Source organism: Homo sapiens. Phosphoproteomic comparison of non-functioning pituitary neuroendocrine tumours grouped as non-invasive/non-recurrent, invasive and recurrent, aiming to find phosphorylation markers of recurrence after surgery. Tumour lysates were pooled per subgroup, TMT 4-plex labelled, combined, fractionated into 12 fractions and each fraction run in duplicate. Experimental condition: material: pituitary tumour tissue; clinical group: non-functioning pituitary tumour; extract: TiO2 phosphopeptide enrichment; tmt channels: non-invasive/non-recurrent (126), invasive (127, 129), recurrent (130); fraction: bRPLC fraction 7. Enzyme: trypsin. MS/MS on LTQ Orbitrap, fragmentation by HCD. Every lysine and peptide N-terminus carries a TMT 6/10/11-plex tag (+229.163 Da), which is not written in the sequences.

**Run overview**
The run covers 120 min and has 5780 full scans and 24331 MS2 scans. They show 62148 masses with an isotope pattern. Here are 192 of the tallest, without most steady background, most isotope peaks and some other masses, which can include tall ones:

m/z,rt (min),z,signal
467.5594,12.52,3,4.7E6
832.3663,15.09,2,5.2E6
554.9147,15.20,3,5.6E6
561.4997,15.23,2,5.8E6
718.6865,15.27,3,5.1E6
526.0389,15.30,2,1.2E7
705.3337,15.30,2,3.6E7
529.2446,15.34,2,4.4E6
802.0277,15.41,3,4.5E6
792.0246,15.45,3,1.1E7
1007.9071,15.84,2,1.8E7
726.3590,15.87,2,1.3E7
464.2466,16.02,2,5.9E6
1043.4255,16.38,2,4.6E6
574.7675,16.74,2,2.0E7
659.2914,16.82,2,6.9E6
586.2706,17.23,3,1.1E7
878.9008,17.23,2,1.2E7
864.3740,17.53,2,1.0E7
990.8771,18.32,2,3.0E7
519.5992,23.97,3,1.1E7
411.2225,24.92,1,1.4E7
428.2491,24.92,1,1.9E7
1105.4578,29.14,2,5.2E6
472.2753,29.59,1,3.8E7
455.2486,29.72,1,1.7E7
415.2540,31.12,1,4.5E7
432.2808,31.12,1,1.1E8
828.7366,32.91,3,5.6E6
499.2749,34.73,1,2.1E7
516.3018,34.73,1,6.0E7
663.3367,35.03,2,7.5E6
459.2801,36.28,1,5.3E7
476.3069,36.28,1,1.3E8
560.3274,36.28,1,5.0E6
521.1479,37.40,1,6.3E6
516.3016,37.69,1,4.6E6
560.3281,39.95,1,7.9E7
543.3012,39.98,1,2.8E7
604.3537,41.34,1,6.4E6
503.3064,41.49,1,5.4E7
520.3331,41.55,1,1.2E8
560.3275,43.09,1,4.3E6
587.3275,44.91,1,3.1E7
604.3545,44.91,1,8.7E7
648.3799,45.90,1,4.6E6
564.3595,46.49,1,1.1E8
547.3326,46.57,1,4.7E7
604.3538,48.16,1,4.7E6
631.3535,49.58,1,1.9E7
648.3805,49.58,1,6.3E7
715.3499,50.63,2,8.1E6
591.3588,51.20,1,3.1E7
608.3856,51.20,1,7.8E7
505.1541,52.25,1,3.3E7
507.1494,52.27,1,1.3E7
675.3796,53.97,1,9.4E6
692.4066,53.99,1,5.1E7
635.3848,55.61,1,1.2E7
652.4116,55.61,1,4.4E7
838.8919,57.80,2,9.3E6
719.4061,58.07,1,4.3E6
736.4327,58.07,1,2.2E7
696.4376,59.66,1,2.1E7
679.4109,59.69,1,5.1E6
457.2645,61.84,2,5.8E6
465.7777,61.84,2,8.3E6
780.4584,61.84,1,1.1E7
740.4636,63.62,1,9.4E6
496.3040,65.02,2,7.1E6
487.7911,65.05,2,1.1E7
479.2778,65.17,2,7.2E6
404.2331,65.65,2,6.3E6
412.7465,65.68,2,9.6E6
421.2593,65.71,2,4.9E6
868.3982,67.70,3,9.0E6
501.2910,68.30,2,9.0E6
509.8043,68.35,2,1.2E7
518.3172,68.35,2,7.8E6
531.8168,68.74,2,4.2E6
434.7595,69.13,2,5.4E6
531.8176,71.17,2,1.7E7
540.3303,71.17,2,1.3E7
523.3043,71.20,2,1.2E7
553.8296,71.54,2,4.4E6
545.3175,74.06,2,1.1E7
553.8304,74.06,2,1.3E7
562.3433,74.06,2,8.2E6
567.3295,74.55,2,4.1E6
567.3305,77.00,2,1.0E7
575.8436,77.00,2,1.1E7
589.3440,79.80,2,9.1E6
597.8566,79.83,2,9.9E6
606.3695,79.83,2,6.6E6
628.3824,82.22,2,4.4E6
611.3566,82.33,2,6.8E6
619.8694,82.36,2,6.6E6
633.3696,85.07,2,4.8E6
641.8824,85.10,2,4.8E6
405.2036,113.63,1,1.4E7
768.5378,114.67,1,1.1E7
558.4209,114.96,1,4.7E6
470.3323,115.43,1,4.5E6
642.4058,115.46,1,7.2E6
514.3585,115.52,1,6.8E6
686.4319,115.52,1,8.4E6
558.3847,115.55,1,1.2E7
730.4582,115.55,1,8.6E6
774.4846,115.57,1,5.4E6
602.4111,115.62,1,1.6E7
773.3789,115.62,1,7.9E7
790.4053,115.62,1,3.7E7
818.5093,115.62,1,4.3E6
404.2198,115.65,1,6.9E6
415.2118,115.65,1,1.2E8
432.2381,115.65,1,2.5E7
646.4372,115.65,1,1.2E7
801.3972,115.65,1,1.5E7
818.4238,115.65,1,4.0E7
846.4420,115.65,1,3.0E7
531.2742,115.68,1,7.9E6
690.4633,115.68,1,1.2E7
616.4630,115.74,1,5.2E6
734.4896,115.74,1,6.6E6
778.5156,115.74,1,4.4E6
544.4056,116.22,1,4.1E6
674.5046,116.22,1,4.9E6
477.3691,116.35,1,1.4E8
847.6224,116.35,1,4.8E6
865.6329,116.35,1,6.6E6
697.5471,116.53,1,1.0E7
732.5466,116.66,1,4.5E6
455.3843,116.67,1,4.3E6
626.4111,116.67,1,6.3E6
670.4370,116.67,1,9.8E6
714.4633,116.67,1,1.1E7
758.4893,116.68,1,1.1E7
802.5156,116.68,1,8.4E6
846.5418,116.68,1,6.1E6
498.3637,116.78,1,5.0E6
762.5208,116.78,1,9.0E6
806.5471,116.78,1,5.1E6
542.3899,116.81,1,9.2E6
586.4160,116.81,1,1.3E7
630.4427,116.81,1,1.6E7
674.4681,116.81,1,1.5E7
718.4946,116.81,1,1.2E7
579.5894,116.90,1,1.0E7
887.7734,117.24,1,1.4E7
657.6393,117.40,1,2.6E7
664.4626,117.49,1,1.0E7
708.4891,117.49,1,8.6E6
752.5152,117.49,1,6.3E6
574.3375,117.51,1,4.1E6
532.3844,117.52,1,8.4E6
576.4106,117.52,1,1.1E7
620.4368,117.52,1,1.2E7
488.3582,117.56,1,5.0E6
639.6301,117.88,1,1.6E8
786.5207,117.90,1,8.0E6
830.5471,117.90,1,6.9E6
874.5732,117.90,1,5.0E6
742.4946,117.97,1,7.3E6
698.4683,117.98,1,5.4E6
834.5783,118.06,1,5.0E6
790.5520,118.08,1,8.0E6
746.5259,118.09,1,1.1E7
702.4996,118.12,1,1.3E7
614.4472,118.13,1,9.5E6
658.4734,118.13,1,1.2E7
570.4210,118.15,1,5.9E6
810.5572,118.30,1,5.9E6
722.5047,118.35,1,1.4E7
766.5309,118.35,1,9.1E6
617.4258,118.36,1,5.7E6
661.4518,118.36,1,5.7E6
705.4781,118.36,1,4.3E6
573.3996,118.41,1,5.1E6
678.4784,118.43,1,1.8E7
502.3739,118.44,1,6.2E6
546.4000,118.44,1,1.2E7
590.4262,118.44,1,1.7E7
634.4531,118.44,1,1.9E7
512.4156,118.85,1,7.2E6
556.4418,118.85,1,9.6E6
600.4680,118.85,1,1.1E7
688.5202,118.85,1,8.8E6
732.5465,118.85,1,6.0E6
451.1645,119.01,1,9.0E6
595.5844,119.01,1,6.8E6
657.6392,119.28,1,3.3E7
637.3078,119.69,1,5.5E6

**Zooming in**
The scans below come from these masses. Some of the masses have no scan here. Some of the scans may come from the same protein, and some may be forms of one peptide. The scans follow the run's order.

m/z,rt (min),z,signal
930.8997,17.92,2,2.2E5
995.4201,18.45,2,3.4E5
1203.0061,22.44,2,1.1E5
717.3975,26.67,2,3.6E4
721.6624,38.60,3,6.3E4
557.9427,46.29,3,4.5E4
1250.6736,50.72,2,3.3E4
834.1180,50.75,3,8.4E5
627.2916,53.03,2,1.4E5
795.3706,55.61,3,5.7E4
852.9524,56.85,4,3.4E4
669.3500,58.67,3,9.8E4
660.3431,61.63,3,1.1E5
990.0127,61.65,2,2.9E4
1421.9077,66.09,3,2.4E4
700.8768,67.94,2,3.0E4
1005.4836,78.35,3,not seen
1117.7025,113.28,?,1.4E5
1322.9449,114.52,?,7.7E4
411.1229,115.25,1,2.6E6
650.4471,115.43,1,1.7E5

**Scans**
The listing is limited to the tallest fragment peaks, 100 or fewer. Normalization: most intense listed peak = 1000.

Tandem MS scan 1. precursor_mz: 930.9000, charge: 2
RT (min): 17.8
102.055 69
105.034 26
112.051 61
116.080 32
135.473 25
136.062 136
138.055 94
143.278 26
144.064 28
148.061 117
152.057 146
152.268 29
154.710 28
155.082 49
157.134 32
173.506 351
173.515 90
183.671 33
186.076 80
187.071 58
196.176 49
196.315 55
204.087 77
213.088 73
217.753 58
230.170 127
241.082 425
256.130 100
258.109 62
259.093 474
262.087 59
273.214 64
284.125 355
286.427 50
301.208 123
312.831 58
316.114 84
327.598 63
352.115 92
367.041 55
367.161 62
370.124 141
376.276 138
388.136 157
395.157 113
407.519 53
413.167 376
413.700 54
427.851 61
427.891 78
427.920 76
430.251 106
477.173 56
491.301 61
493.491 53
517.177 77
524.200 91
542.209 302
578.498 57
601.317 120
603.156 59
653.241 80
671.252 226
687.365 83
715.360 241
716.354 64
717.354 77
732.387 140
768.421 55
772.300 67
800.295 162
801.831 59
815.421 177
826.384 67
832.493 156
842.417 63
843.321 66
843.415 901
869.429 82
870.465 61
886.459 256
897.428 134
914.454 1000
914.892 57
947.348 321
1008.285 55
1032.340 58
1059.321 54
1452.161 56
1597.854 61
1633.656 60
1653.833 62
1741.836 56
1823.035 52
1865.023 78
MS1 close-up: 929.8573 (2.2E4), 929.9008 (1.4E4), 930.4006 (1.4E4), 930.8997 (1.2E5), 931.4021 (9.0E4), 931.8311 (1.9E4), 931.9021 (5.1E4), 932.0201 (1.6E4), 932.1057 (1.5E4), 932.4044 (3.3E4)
Candidate sequences: {"AEGNNQAPGEEEEEE": "99%"}
Source protein: Chromogranin-A (CHGA, P10645)
Peaks accounted for: {"b7": 914.454, "b6": 843.415, "y2-H2O": 259.093, "internal PGEE": 413.167, "internal PGE": 284.125, "y8": 947.348, "internal PGEEE": 542.209, "a7": 886.459, "b5": 715.360, "internal PGEEEE": 671.252, "a6": 815.421, "y3-H2O": 388.136, "b7-NH3": 897.428, "intact tag": 230.170, "b1": 301.208, "b4": 601.317, "y1": 148.061, "b2": 430.251, "internal GEE": 316.114, "a5": 687.365, "y4-H2O": 517.177, "immonium E": 102.055, "b6-NH3": 826.384, "a1": 273.214}

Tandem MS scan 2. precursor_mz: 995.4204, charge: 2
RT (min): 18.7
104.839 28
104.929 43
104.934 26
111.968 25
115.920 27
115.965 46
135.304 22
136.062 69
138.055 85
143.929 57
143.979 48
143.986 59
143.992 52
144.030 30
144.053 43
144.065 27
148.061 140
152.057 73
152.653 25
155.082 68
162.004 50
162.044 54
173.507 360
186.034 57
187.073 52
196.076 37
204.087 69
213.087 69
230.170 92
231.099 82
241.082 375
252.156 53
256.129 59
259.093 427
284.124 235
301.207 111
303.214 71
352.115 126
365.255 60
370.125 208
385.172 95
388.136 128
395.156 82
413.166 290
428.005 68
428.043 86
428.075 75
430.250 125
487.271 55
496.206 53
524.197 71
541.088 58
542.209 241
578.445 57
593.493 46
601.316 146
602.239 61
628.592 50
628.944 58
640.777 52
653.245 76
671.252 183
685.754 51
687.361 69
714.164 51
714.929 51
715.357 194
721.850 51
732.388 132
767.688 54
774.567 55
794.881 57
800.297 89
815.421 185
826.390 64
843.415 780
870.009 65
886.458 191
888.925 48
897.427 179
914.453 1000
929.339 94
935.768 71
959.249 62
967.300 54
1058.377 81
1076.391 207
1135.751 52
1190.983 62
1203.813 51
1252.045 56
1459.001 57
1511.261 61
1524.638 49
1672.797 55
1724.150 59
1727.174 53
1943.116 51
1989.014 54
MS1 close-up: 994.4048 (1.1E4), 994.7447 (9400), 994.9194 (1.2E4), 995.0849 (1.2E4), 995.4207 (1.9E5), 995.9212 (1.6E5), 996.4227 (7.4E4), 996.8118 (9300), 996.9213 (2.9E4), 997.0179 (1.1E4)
Relative to scan 1, this peptide measures about 129.04 Da heavier. The peaks in common include that scan's b1, b2, b4, b5, b6, b7 and y1. Shifted by that mass: scan 1's y8 to 1076.391 (y9 here).
Candidate sequences: {"AEGNNQAPGEEEEEEE": "99%"}
Source protein: Chromogranin-A (CHGA, P10645)
Peaks accounted for: {"b7": 914.453, "b6": 843.415, "y2-H2O": 259.093, "internal PGEE": 413.166, "internal PGEEE": 542.209, "internal PGE": 284.124, "y9": 1076.391, "b5": 715.357, "a7": 886.458, "a6": 815.421, "internal PGEEEE": 671.252, "b7-NH3": 897.427, "b4": 601.316, "y1": 148.061, "y3-H2O": 388.136, "b2": 430.250, "b1": 301.207, "intact tag": 230.170, "y9-H2O": 1058.377, "a5": 687.361, "b6-NH3": 826.390, "b3": 487.271}

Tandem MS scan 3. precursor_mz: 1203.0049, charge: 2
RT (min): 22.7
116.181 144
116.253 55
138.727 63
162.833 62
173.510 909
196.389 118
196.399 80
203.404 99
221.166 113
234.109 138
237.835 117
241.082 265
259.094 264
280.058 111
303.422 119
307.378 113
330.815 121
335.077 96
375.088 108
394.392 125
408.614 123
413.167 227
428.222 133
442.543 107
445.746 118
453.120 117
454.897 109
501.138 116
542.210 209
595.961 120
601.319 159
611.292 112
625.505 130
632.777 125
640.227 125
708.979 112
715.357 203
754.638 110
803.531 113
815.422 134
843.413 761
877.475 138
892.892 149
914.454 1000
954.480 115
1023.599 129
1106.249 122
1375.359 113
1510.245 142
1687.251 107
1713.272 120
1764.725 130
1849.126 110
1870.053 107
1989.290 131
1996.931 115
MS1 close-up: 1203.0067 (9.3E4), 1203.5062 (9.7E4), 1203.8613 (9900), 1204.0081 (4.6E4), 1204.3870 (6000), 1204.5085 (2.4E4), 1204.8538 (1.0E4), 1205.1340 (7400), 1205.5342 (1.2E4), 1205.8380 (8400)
Compared with scan 2, the neutral mass is about 415.17 Da heavier. The peaks in common include that scan's b4, b5, b6 and b7.
Candidate sequences: {"AEGNNQAPGEEEEEEEEATN": "80%", "other": "20%"}
Source protein: Chromogranin-A (CHGA, P10645), if the peptide is right
Peaks accounted for: {"b7": 914.454, "b6": 843.413, "internal PGEE": 413.167, "internal PGEEE": 542.210, "b5": 715.357, "b4": 601.319, "y2": 234.109, "a6": 815.422}

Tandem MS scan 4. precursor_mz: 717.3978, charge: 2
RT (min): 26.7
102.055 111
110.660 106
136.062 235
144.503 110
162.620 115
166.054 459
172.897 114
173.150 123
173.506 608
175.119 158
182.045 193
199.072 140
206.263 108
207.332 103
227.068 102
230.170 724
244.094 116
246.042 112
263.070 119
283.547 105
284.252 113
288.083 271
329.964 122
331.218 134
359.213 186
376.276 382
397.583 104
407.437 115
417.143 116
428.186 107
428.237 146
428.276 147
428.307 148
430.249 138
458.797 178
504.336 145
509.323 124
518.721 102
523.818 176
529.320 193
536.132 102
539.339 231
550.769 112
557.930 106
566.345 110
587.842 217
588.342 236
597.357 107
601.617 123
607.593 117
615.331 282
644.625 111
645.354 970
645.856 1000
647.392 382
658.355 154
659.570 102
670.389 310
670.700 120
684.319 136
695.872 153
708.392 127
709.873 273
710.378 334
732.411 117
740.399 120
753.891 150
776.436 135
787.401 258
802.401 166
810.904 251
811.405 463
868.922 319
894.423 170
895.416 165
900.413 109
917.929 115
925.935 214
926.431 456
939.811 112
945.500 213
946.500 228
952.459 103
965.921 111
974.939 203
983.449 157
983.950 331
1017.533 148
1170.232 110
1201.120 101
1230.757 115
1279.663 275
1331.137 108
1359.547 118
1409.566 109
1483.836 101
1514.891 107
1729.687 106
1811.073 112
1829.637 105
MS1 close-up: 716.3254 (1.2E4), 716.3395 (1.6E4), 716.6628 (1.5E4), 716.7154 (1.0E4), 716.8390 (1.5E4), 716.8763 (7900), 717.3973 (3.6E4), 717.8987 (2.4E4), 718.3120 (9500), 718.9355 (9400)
Candidate sequences: {"EAVEEPSSK": "90%"}
Source protein: Chromogranin-A (CHGA, P10645)
Peaks accounted for: {"intact tag": 230.170, "y1": 376.276, "y4": 647.392, "b5": 787.401, "b3": 529.320, "b1": 359.213, "b4": 658.355, "b2": 430.249, "y5": 776.436, "a1": 331.218, "precursor-H2O 2+": 708.392, "immonium E": 102.055}

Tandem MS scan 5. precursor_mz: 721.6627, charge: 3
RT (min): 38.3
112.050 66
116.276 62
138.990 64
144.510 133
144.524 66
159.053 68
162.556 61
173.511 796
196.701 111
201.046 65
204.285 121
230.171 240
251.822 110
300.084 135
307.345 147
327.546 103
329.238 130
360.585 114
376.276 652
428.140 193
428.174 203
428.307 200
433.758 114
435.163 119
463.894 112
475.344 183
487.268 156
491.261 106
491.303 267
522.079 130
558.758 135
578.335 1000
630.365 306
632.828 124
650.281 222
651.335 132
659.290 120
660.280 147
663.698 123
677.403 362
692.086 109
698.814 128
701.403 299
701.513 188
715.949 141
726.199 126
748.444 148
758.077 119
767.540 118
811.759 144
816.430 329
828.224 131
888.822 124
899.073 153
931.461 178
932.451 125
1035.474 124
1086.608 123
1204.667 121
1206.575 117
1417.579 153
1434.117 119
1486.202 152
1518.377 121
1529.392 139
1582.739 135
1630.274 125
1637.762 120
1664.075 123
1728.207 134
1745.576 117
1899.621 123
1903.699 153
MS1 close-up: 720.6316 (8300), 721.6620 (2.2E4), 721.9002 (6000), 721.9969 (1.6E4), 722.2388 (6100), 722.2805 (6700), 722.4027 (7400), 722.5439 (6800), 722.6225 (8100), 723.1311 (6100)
Candidate sequences: {"VVSDADDSDS(ph)DAVSDK": "55%", "VVSDADDS(ph)DSDAVSDK": "45%"}
The fragments leave the site open.
Source protein: Protein IWS1 homolog (IWS1, Q96ST2)
Peaks accounted for, assuming the first: {"y3": 578.335, "y1": 376.276, "y4": 677.403, "b6": 816.430, "b4": 630.365, "b5": 701.403, "y2": 491.303, "intact tag": 230.171, "b2": 428.307, "b7": 931.461, "y5": 748.444, "b1": 329.238}

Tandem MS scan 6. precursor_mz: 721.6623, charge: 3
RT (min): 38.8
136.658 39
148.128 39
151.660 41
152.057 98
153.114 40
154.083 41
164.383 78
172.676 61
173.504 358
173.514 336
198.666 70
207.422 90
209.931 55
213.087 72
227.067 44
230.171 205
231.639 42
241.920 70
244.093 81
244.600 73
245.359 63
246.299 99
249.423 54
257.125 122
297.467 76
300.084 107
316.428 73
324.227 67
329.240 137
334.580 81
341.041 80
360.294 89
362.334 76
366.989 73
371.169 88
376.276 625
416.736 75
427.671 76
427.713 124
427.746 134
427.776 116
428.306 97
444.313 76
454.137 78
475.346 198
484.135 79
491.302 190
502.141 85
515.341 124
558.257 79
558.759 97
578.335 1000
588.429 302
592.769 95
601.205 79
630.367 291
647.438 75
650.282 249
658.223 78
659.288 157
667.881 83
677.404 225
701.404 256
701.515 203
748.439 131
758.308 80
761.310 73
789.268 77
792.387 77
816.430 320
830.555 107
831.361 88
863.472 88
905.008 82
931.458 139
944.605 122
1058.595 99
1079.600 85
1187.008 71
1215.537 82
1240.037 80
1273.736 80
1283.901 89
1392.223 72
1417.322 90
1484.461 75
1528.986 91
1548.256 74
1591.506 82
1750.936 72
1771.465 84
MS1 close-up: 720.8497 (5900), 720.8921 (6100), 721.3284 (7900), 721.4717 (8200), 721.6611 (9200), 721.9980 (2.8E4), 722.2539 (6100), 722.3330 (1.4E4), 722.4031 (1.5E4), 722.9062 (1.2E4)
Candidate sequences: {"VVSDADDS(ph)DSDAVSDK": "80%", "VVSDADDSDS(ph)DAVSDK": "20%"}
The fragments leave the site open.
Source protein: Protein IWS1 homolog (IWS1, Q96ST2)
Peaks accounted for, assuming the first: {"y3": 578.335, "y1": 376.276, "b6": 816.430, "b4": 630.367, "b5": 701.404, "y4": 677.404, "intact tag": 230.171, "y2": 491.302, "b7": 931.458, "b1": 329.240, "y5": 748.439, "b3": 515.341, "b2": 428.306, "y6": 863.472, "y12-H2O 2+": 758.308}

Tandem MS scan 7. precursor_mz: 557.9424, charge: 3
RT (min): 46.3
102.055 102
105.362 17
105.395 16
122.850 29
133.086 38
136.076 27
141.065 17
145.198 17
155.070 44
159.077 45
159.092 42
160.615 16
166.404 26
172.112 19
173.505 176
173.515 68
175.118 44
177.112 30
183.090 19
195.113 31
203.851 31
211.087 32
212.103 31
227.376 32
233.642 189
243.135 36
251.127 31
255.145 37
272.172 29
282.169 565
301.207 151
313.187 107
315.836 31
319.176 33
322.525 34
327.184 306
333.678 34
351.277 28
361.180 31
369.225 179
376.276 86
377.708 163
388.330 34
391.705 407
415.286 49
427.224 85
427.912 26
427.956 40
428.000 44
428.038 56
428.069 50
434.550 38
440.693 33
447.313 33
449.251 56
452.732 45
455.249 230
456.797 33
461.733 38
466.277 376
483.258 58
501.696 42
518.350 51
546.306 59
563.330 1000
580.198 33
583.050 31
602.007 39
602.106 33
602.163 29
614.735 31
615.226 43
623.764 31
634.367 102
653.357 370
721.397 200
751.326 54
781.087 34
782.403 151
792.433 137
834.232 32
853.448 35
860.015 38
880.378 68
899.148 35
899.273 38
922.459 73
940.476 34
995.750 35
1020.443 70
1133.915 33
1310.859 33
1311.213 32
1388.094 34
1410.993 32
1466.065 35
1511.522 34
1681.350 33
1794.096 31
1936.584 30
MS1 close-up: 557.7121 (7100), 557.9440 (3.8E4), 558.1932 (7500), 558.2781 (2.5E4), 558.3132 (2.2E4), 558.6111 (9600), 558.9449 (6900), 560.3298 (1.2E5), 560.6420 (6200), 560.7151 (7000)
Candidate sequences: {"APS(ph)WEASAPPPPR": "99%"}
Source protein: G protein-regulated inducer of neurite outgrowth 1 (GPRIN1, Q7Z2K8)
Peaks accounted for: {"y5": 563.330, "y5 2+": 282.169, "y4": 466.277, "b4-H3PO4": 653.357, "y7": 721.397, "y4 2+": 233.642, "y3": 369.225, "b1": 301.207, "b5-H3PO4": 782.403, "y8": 792.433, "immonium E": 102.055, "y6": 634.367, "b7-H2O": 1020.443, "b5": 880.378, "y5-NH3": 546.306, "y4-NH3": 449.251, "y9-NH3 2+": 452.732, "internal AS": 159.077, "y1": 175.118, "immonium W": 159.092, "y2-NH3": 255.145, "b6-H3PO4": 853.448, "b7-H3PO4": 940.476, "internal PP": 195.113, "y2": 272.172, "internal AS-H2O": 141.065}

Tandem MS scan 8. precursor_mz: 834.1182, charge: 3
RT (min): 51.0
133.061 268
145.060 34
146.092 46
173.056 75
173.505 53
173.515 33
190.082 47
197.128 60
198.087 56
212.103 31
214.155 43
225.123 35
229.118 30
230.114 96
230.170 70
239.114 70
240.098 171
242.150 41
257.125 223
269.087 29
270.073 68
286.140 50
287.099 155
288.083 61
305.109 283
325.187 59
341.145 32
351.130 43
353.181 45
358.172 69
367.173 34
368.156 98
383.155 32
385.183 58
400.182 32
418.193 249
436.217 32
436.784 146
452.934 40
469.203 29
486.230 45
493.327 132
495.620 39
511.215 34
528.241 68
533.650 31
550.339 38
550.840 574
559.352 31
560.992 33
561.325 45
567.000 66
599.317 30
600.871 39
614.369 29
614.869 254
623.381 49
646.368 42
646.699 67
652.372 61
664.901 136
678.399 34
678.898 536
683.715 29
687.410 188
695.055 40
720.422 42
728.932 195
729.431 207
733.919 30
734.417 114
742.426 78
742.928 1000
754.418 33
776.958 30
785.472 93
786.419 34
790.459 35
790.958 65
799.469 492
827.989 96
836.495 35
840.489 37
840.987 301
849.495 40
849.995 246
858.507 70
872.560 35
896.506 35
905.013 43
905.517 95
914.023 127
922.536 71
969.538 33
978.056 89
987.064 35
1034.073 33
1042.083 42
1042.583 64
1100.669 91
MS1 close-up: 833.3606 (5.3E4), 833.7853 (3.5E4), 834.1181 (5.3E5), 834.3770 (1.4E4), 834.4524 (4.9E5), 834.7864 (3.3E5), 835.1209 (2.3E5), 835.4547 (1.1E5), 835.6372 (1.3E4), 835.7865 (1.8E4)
Candidate sequences: {"GKVEIDQQQLTQQQLN(deam)GN": "98%"}
Source protein: PHD finger protein 6 (PHF6, Q8IWS0)
Peaks accounted for: {"b9 2+": 742.928, "b6 2+": 550.840, "b8 2+": 678.898, "b10 2+": 799.469, "b11-H2O 2+": 840.987, "y3": 305.109, "y1": 133.061, "b7 2+": 614.869, "y4": 418.193, "b11 2+": 849.995, "internal QQ": 257.125, "y3-H2O": 287.099, "b4 2+": 436.784, "b5 2+": 493.327, "b12 2+": 914.023, "b9-NH3 2+": 734.417, "internal TQ": 230.114, "b12-NH3 2+": 905.517, "b6": 1100.669, "b13 2+": 978.056, "y2-NH3": 173.056, "intact tag": 230.170, "internal TQQ": 358.172, "b10-NH3 2+": 790.958, "b14 2+ isotope": 1042.583, "y3-NH3": 288.083, "internal QQQ": 385.183, "internal LN(deam)G": 286.140, "y2": 190.082, "internal TQQQ": 486.230, "internal QL-CO": 214.155, "b12-H2O 2+": 905.013, "b14 2+": 1042.083, "internal QL": 242.150, "b4": 872.560, "b10-H2O 2+": 790.459, "b13-NH3 2+": 969.538, "y4-H2O": 400.182, "internal TQ-H2O": 212.103, "b9-H2O 2+": 733.919, "internal VE": 229.118}

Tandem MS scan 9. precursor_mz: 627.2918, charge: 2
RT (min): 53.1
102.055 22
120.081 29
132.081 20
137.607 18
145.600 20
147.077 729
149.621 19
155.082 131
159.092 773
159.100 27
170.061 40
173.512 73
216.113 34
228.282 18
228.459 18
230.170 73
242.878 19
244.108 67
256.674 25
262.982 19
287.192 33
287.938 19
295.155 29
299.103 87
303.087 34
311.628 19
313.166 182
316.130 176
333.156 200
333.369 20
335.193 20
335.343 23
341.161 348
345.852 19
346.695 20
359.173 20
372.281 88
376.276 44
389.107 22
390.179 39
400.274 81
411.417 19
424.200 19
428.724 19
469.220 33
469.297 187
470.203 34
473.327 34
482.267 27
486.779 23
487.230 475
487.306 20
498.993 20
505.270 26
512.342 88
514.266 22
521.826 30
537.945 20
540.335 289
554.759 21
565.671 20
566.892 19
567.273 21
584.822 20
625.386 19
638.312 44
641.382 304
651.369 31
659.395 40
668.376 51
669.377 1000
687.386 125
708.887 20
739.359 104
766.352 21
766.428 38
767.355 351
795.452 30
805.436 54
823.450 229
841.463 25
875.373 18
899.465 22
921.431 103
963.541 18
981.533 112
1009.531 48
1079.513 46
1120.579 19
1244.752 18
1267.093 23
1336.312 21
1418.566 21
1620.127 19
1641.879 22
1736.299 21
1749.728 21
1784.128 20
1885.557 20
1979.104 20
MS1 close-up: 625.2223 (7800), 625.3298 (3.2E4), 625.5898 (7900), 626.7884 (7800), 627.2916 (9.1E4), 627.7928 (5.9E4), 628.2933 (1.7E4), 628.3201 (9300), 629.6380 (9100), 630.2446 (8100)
Candidate sequences: {"GLS(ph)AEPGWQ": "99%"}
Source protein: Chromogranin-A (CHGA, P10645)
Peaks accounted for: {"b5-H3PO4": 669.377, "immonium W": 159.092, "y1": 147.077, "y4": 487.230, "b5": 767.355, "internal PGW": 341.161, "b4-H3PO4": 540.335, "b7-H3PO4": 823.450, "y2": 333.156, "b3-H3PO4": 469.297, "y2-NH3": 316.130, "internal PG": 155.082, "a5": 739.359, "b7": 921.431, "a2": 372.281, "b2": 400.274, "intact tag": 230.170, "internal GW": 244.108, "b8-H3PO4": 1009.531, "b4": 638.312, "y3": 390.179, "b6-H3PO4": 766.428, "internal GW-CO": 216.113, "y4-NH3": 470.203, "b1": 287.192, "y4-H2O": 469.220, "immonium E": 102.055, "b3": 567.273}

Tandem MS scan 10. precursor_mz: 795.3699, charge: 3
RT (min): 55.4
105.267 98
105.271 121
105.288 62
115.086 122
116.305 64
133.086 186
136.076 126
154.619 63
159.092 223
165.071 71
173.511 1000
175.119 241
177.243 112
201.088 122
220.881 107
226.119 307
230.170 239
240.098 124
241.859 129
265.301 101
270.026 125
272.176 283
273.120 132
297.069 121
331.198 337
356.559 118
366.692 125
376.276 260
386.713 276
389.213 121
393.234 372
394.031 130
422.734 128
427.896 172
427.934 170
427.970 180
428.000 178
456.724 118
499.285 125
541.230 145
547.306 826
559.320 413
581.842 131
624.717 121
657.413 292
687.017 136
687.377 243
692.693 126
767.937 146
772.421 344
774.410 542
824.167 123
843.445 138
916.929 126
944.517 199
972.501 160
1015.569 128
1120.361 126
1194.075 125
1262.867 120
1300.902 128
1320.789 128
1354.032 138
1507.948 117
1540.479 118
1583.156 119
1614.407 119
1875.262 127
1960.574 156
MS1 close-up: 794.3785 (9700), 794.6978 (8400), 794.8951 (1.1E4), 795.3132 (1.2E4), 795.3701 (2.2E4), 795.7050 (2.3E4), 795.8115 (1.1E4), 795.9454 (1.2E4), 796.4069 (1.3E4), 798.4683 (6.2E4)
Candidate sequences: {"YPGPQAEGDS(ph)EGLSQGLVDR": "99%"}
Source protein: Chromogranin-A (CHGA, P10645)
Peaks accounted for: {"b3": 547.306, "y7": 774.410, "y5": 559.320, "b1": 393.234, "b5": 772.421, "y6": 687.377, "y1": 175.119, "intact tag": 230.170, "y9": 944.517, "b7": 972.501, "y2-NH3": 273.120, "immonium Y": 136.076, "y3": 389.213}

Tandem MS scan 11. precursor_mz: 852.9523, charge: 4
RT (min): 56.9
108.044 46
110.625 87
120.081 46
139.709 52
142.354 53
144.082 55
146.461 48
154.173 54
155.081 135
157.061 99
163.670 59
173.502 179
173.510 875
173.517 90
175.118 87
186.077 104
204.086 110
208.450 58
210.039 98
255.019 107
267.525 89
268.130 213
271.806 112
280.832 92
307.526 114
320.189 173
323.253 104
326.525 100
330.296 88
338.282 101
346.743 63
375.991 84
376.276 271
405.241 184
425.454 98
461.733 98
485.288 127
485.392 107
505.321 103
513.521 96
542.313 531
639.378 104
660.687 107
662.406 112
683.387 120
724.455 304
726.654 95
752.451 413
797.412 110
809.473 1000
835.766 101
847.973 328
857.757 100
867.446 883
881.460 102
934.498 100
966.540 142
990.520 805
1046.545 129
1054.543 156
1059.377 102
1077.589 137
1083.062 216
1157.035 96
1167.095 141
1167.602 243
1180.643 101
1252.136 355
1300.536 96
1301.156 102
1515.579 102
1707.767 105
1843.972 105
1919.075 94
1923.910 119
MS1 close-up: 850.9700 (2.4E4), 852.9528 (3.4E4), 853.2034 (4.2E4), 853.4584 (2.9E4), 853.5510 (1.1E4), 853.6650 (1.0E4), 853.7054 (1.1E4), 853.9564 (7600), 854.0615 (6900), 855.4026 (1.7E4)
Candidate sequences: {"GPTGPIGPP(ox)GPAGQP(ox)GDKGEGGAP(ox)GLP(ox)GIAGPR": "35%", "other": "65%"}
Source protein: Collagen alpha-1(III) chain (COL3A1, P02461), if the peptide is right
Peaks accounted for: {"b7": 809.473, "y26 3+": 867.446, "y19 2+": 990.520, "b4": 542.313, "b6": 752.451, "y25 2+": 1252.136, "y16 2+": 847.973, "a6": 724.455, "y23 2+ isotope": 1167.602, "y21 2+": 1083.062, "internal GPP(ox)": 268.130, "y20 2+": 1054.543, "y10": 966.540, "y23 2+": 1167.095, "internal GP": 155.081, "b3": 485.288, "y7": 683.387, "y24 3+": 797.412, "y19 3+": 660.687, "y1": 175.118}

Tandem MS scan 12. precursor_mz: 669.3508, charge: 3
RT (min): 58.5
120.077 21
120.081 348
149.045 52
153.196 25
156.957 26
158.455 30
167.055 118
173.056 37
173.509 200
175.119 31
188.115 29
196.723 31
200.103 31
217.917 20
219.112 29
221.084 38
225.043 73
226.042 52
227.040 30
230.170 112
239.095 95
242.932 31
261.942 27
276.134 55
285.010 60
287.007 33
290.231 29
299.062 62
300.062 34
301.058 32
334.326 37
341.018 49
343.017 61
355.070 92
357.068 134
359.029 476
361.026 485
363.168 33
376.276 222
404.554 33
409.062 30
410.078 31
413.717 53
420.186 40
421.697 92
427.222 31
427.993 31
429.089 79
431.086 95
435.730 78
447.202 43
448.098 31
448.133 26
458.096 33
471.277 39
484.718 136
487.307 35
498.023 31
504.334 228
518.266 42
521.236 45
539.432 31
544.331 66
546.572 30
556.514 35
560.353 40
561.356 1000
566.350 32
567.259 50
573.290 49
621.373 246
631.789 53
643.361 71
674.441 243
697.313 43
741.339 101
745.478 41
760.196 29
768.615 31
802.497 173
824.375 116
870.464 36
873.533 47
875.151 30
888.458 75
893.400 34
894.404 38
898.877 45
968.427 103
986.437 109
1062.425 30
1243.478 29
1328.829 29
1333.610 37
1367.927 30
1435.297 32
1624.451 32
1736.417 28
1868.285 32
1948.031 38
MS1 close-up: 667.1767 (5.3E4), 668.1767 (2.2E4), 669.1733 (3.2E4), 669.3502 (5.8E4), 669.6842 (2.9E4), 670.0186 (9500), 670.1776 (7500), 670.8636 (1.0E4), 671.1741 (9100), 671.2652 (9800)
Candidate sequences: {"ATS(ph)TATSGFAGAIGQK": "60%", "ATST(ph)ATSGFAGAIGQK": "25%", "AT(ph)STATSGFAGAIGQK": "10%"}
The fragments leave the site open.
Source protein: Peroxisomal multifunctional enzyme type 2 (HSD17B4, P51659)
Peaks accounted for, assuming the first: {"y3": 561.356, "immonium F": 120.081, "y4": 674.441, "y2": 504.334, "y1": 376.276, "y6": 802.497, "b6-H2O": 824.375, "intact tag": 230.170, "b8": 986.437, "b8-H2O": 968.427, "b5": 741.339, "b8-H3PO4": 888.458, "b5-H3PO4": 643.361, "y3-NH3": 544.331, "internal GFA": 276.134, "y7": 873.533, "y5": 745.478, "b3-H3PO4": 471.277, "y2-NH3": 487.307, "internal SGFA": 363.168, "internal AGA": 200.103}

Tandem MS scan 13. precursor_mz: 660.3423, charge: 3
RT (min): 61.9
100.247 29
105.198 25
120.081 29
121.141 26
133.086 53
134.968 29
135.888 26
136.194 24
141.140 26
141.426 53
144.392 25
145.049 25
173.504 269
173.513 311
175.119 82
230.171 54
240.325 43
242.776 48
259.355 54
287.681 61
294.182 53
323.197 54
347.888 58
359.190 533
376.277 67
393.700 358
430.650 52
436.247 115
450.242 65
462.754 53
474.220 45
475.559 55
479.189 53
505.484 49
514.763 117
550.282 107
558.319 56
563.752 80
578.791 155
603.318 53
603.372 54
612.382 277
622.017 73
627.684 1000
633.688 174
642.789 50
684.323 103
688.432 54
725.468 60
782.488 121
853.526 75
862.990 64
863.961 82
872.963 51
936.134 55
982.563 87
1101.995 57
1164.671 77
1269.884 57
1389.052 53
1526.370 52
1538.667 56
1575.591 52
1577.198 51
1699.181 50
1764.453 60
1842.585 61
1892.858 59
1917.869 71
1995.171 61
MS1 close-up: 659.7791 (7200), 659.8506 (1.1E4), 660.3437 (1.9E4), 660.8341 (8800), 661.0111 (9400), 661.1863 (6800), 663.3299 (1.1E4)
Candidate sequences: {"SREDS(ph)LEAGLPLQVR": "99%"}
Source protein: Chromogranin-A (CHGA, P10645)
Peaks accounted for: {"precursor-H3PO4 3+": 627.684, "b4 2+": 359.190, "b5-H3PO4 2+": 393.700, "y5": 612.382, "b9-H3PO4 2+": 578.791, "y7": 782.488, "b7-H3PO4 2+": 514.763, "b8-H3PO4 2+": 550.282, "b10 2+": 684.323, "y9": 982.563, "y1": 175.119, "b7 2+": 563.752, "y11-H3PO4": 1164.671, "y8": 853.526, "b6-H3PO4 2+": 450.242, "y6": 725.468, "intact tag": 230.171}

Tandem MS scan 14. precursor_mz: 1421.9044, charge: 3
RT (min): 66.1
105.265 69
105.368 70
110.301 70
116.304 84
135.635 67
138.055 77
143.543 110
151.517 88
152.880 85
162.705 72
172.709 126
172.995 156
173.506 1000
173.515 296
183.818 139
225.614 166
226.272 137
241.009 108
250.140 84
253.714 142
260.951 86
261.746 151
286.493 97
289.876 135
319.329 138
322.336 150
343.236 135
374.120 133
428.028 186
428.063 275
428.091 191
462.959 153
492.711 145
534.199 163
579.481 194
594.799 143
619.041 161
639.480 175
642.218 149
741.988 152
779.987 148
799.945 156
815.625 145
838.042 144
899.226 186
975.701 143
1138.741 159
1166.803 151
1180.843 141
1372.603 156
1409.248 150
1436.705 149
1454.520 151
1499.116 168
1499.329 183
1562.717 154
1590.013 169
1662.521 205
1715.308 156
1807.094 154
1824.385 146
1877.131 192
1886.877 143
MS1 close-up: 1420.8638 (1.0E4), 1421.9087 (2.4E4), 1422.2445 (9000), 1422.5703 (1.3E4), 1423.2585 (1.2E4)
Candidate sequences: no reliable match

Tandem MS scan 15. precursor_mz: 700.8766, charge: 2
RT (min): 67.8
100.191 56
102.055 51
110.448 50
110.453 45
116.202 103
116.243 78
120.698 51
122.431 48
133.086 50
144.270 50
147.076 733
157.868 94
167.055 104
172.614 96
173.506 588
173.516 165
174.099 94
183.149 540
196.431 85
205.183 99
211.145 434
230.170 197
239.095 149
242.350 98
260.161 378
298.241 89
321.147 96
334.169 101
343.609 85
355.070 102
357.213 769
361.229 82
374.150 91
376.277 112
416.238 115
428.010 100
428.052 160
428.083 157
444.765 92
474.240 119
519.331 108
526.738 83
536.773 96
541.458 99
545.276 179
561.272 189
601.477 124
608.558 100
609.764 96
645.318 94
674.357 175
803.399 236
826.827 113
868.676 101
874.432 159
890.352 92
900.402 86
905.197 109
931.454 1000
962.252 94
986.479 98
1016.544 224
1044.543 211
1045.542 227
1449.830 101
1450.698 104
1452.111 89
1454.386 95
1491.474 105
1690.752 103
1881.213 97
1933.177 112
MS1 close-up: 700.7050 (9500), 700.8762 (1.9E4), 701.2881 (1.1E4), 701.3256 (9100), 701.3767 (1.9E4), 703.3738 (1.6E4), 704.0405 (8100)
Candidate sequences: {"EDSLEAGLPLQ": "99%"}
Source protein: Chromogranin-A (CHGA, P10645)
Peaks accounted for: {"b7": 931.454, "y3": 357.213, "y1": 147.076, "y2": 260.161, "b5": 803.399, "b8 isotope": 1045.542, "a8": 1016.544, "b8": 1044.543, "intact tag": 230.170, "b3": 561.272, "b4": 674.357, "b6": 874.432, "b2": 474.240, "immonium E": 102.055}

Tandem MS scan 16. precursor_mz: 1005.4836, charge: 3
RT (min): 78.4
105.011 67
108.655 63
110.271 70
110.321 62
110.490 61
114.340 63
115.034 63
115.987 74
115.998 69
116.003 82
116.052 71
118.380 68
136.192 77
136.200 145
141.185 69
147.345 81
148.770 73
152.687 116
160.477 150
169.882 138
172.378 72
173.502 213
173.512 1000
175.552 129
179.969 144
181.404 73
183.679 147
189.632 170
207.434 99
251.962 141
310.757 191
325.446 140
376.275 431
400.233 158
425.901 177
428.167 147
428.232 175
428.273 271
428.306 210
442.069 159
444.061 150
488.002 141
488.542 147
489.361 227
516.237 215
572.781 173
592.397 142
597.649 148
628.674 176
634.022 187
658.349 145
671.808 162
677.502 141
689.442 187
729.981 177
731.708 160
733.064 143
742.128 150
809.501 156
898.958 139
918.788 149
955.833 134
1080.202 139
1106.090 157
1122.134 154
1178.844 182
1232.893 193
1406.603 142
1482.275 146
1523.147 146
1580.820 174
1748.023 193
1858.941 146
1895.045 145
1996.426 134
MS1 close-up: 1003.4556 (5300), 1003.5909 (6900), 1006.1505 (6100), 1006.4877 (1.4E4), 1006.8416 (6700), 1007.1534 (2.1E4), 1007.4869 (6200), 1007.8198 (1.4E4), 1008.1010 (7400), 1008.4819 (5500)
Candidate sequences: {"HSGFEDELS(ph)EVLENQSSQAELK": "60%", "HSGFEDELSEVLENQS(ph)SQAELK": "15%", "HSGFEDELSEVLENQSS(ph)QAELK": "15%"}
The fragments leave the site open.
Source protein: Chromogranin-A (CHGA, P10645)
Peaks accounted for, assuming the first: {"y1": 376.275, "y2": 489.361, "b7 2+": 516.237, "y4": 689.442, "b8 2+": 572.781, "b10-H3PO4 2+": 671.808, "b4": 658.349}

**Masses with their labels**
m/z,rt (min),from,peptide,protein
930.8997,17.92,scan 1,AEGNNQAPGEEEEEE,CHGA
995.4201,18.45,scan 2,AEGNNQAPGEEEEEEE,CHGA
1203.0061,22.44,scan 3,AEGNNQAPGEEEEEEEEATN (uncertain),"CHGA, if the peptide is right"
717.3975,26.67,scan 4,EAVEEPSSK,CHGA
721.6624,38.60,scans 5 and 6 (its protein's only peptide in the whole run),VVSDADDS(ph)DSDAVSDK (site uncertain),IWS1 (rests on one peptide)
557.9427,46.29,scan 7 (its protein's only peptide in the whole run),APS(ph)WEASAPPPPR,GPRIN1 (rests on one peptide)
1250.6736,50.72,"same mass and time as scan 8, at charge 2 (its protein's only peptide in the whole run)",GKVEIDQQQLTQQQLN(deam)GN,PHF6 (rests on one peptide)
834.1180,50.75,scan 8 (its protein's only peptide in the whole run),GKVEIDQQQLTQQQLN(deam)GN,PHF6 (rests on one peptide)
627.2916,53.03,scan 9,GLS(ph)AEPGWQ,CHGA
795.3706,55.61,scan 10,YPGPQAEGDS(ph)EGLSQGLVDR,CHGA
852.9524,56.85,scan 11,GPTGPIGPP(ox)GPAGQP(ox)GDKGEGGAP(ox)GLP(ox)GIAGPR (only a guess),"COL3A1, if the peptide is right"
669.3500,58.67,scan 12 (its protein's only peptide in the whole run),ATS(ph)TATSGFAGAIGQK (site uncertain),HSD17B4 (rests on one peptide)
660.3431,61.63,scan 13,SREDS(ph)LEAGLPLQVR,CHGA
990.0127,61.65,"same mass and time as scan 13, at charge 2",SREDS(ph)LEAGLPLQVR,CHGA
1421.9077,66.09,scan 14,not assigned,-
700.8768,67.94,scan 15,EDSLEAGLPLQ,CHGA
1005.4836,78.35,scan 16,HSGFEDELS(ph)EVLENQSSQAELK (site uncertain),CHGA
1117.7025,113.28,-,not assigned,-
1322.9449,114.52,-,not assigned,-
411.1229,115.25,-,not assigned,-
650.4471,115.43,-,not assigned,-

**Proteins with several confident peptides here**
- Scans 1, 2, 4, 9, 10, 13, 15 and 16: 8 peptides of Chromogranin-A (CHGA, P10645). These scans cover residues 97-127, 163-178, 194-213, 216-224 and 398-412 of its 457 residues. Scan 3 may belong here too.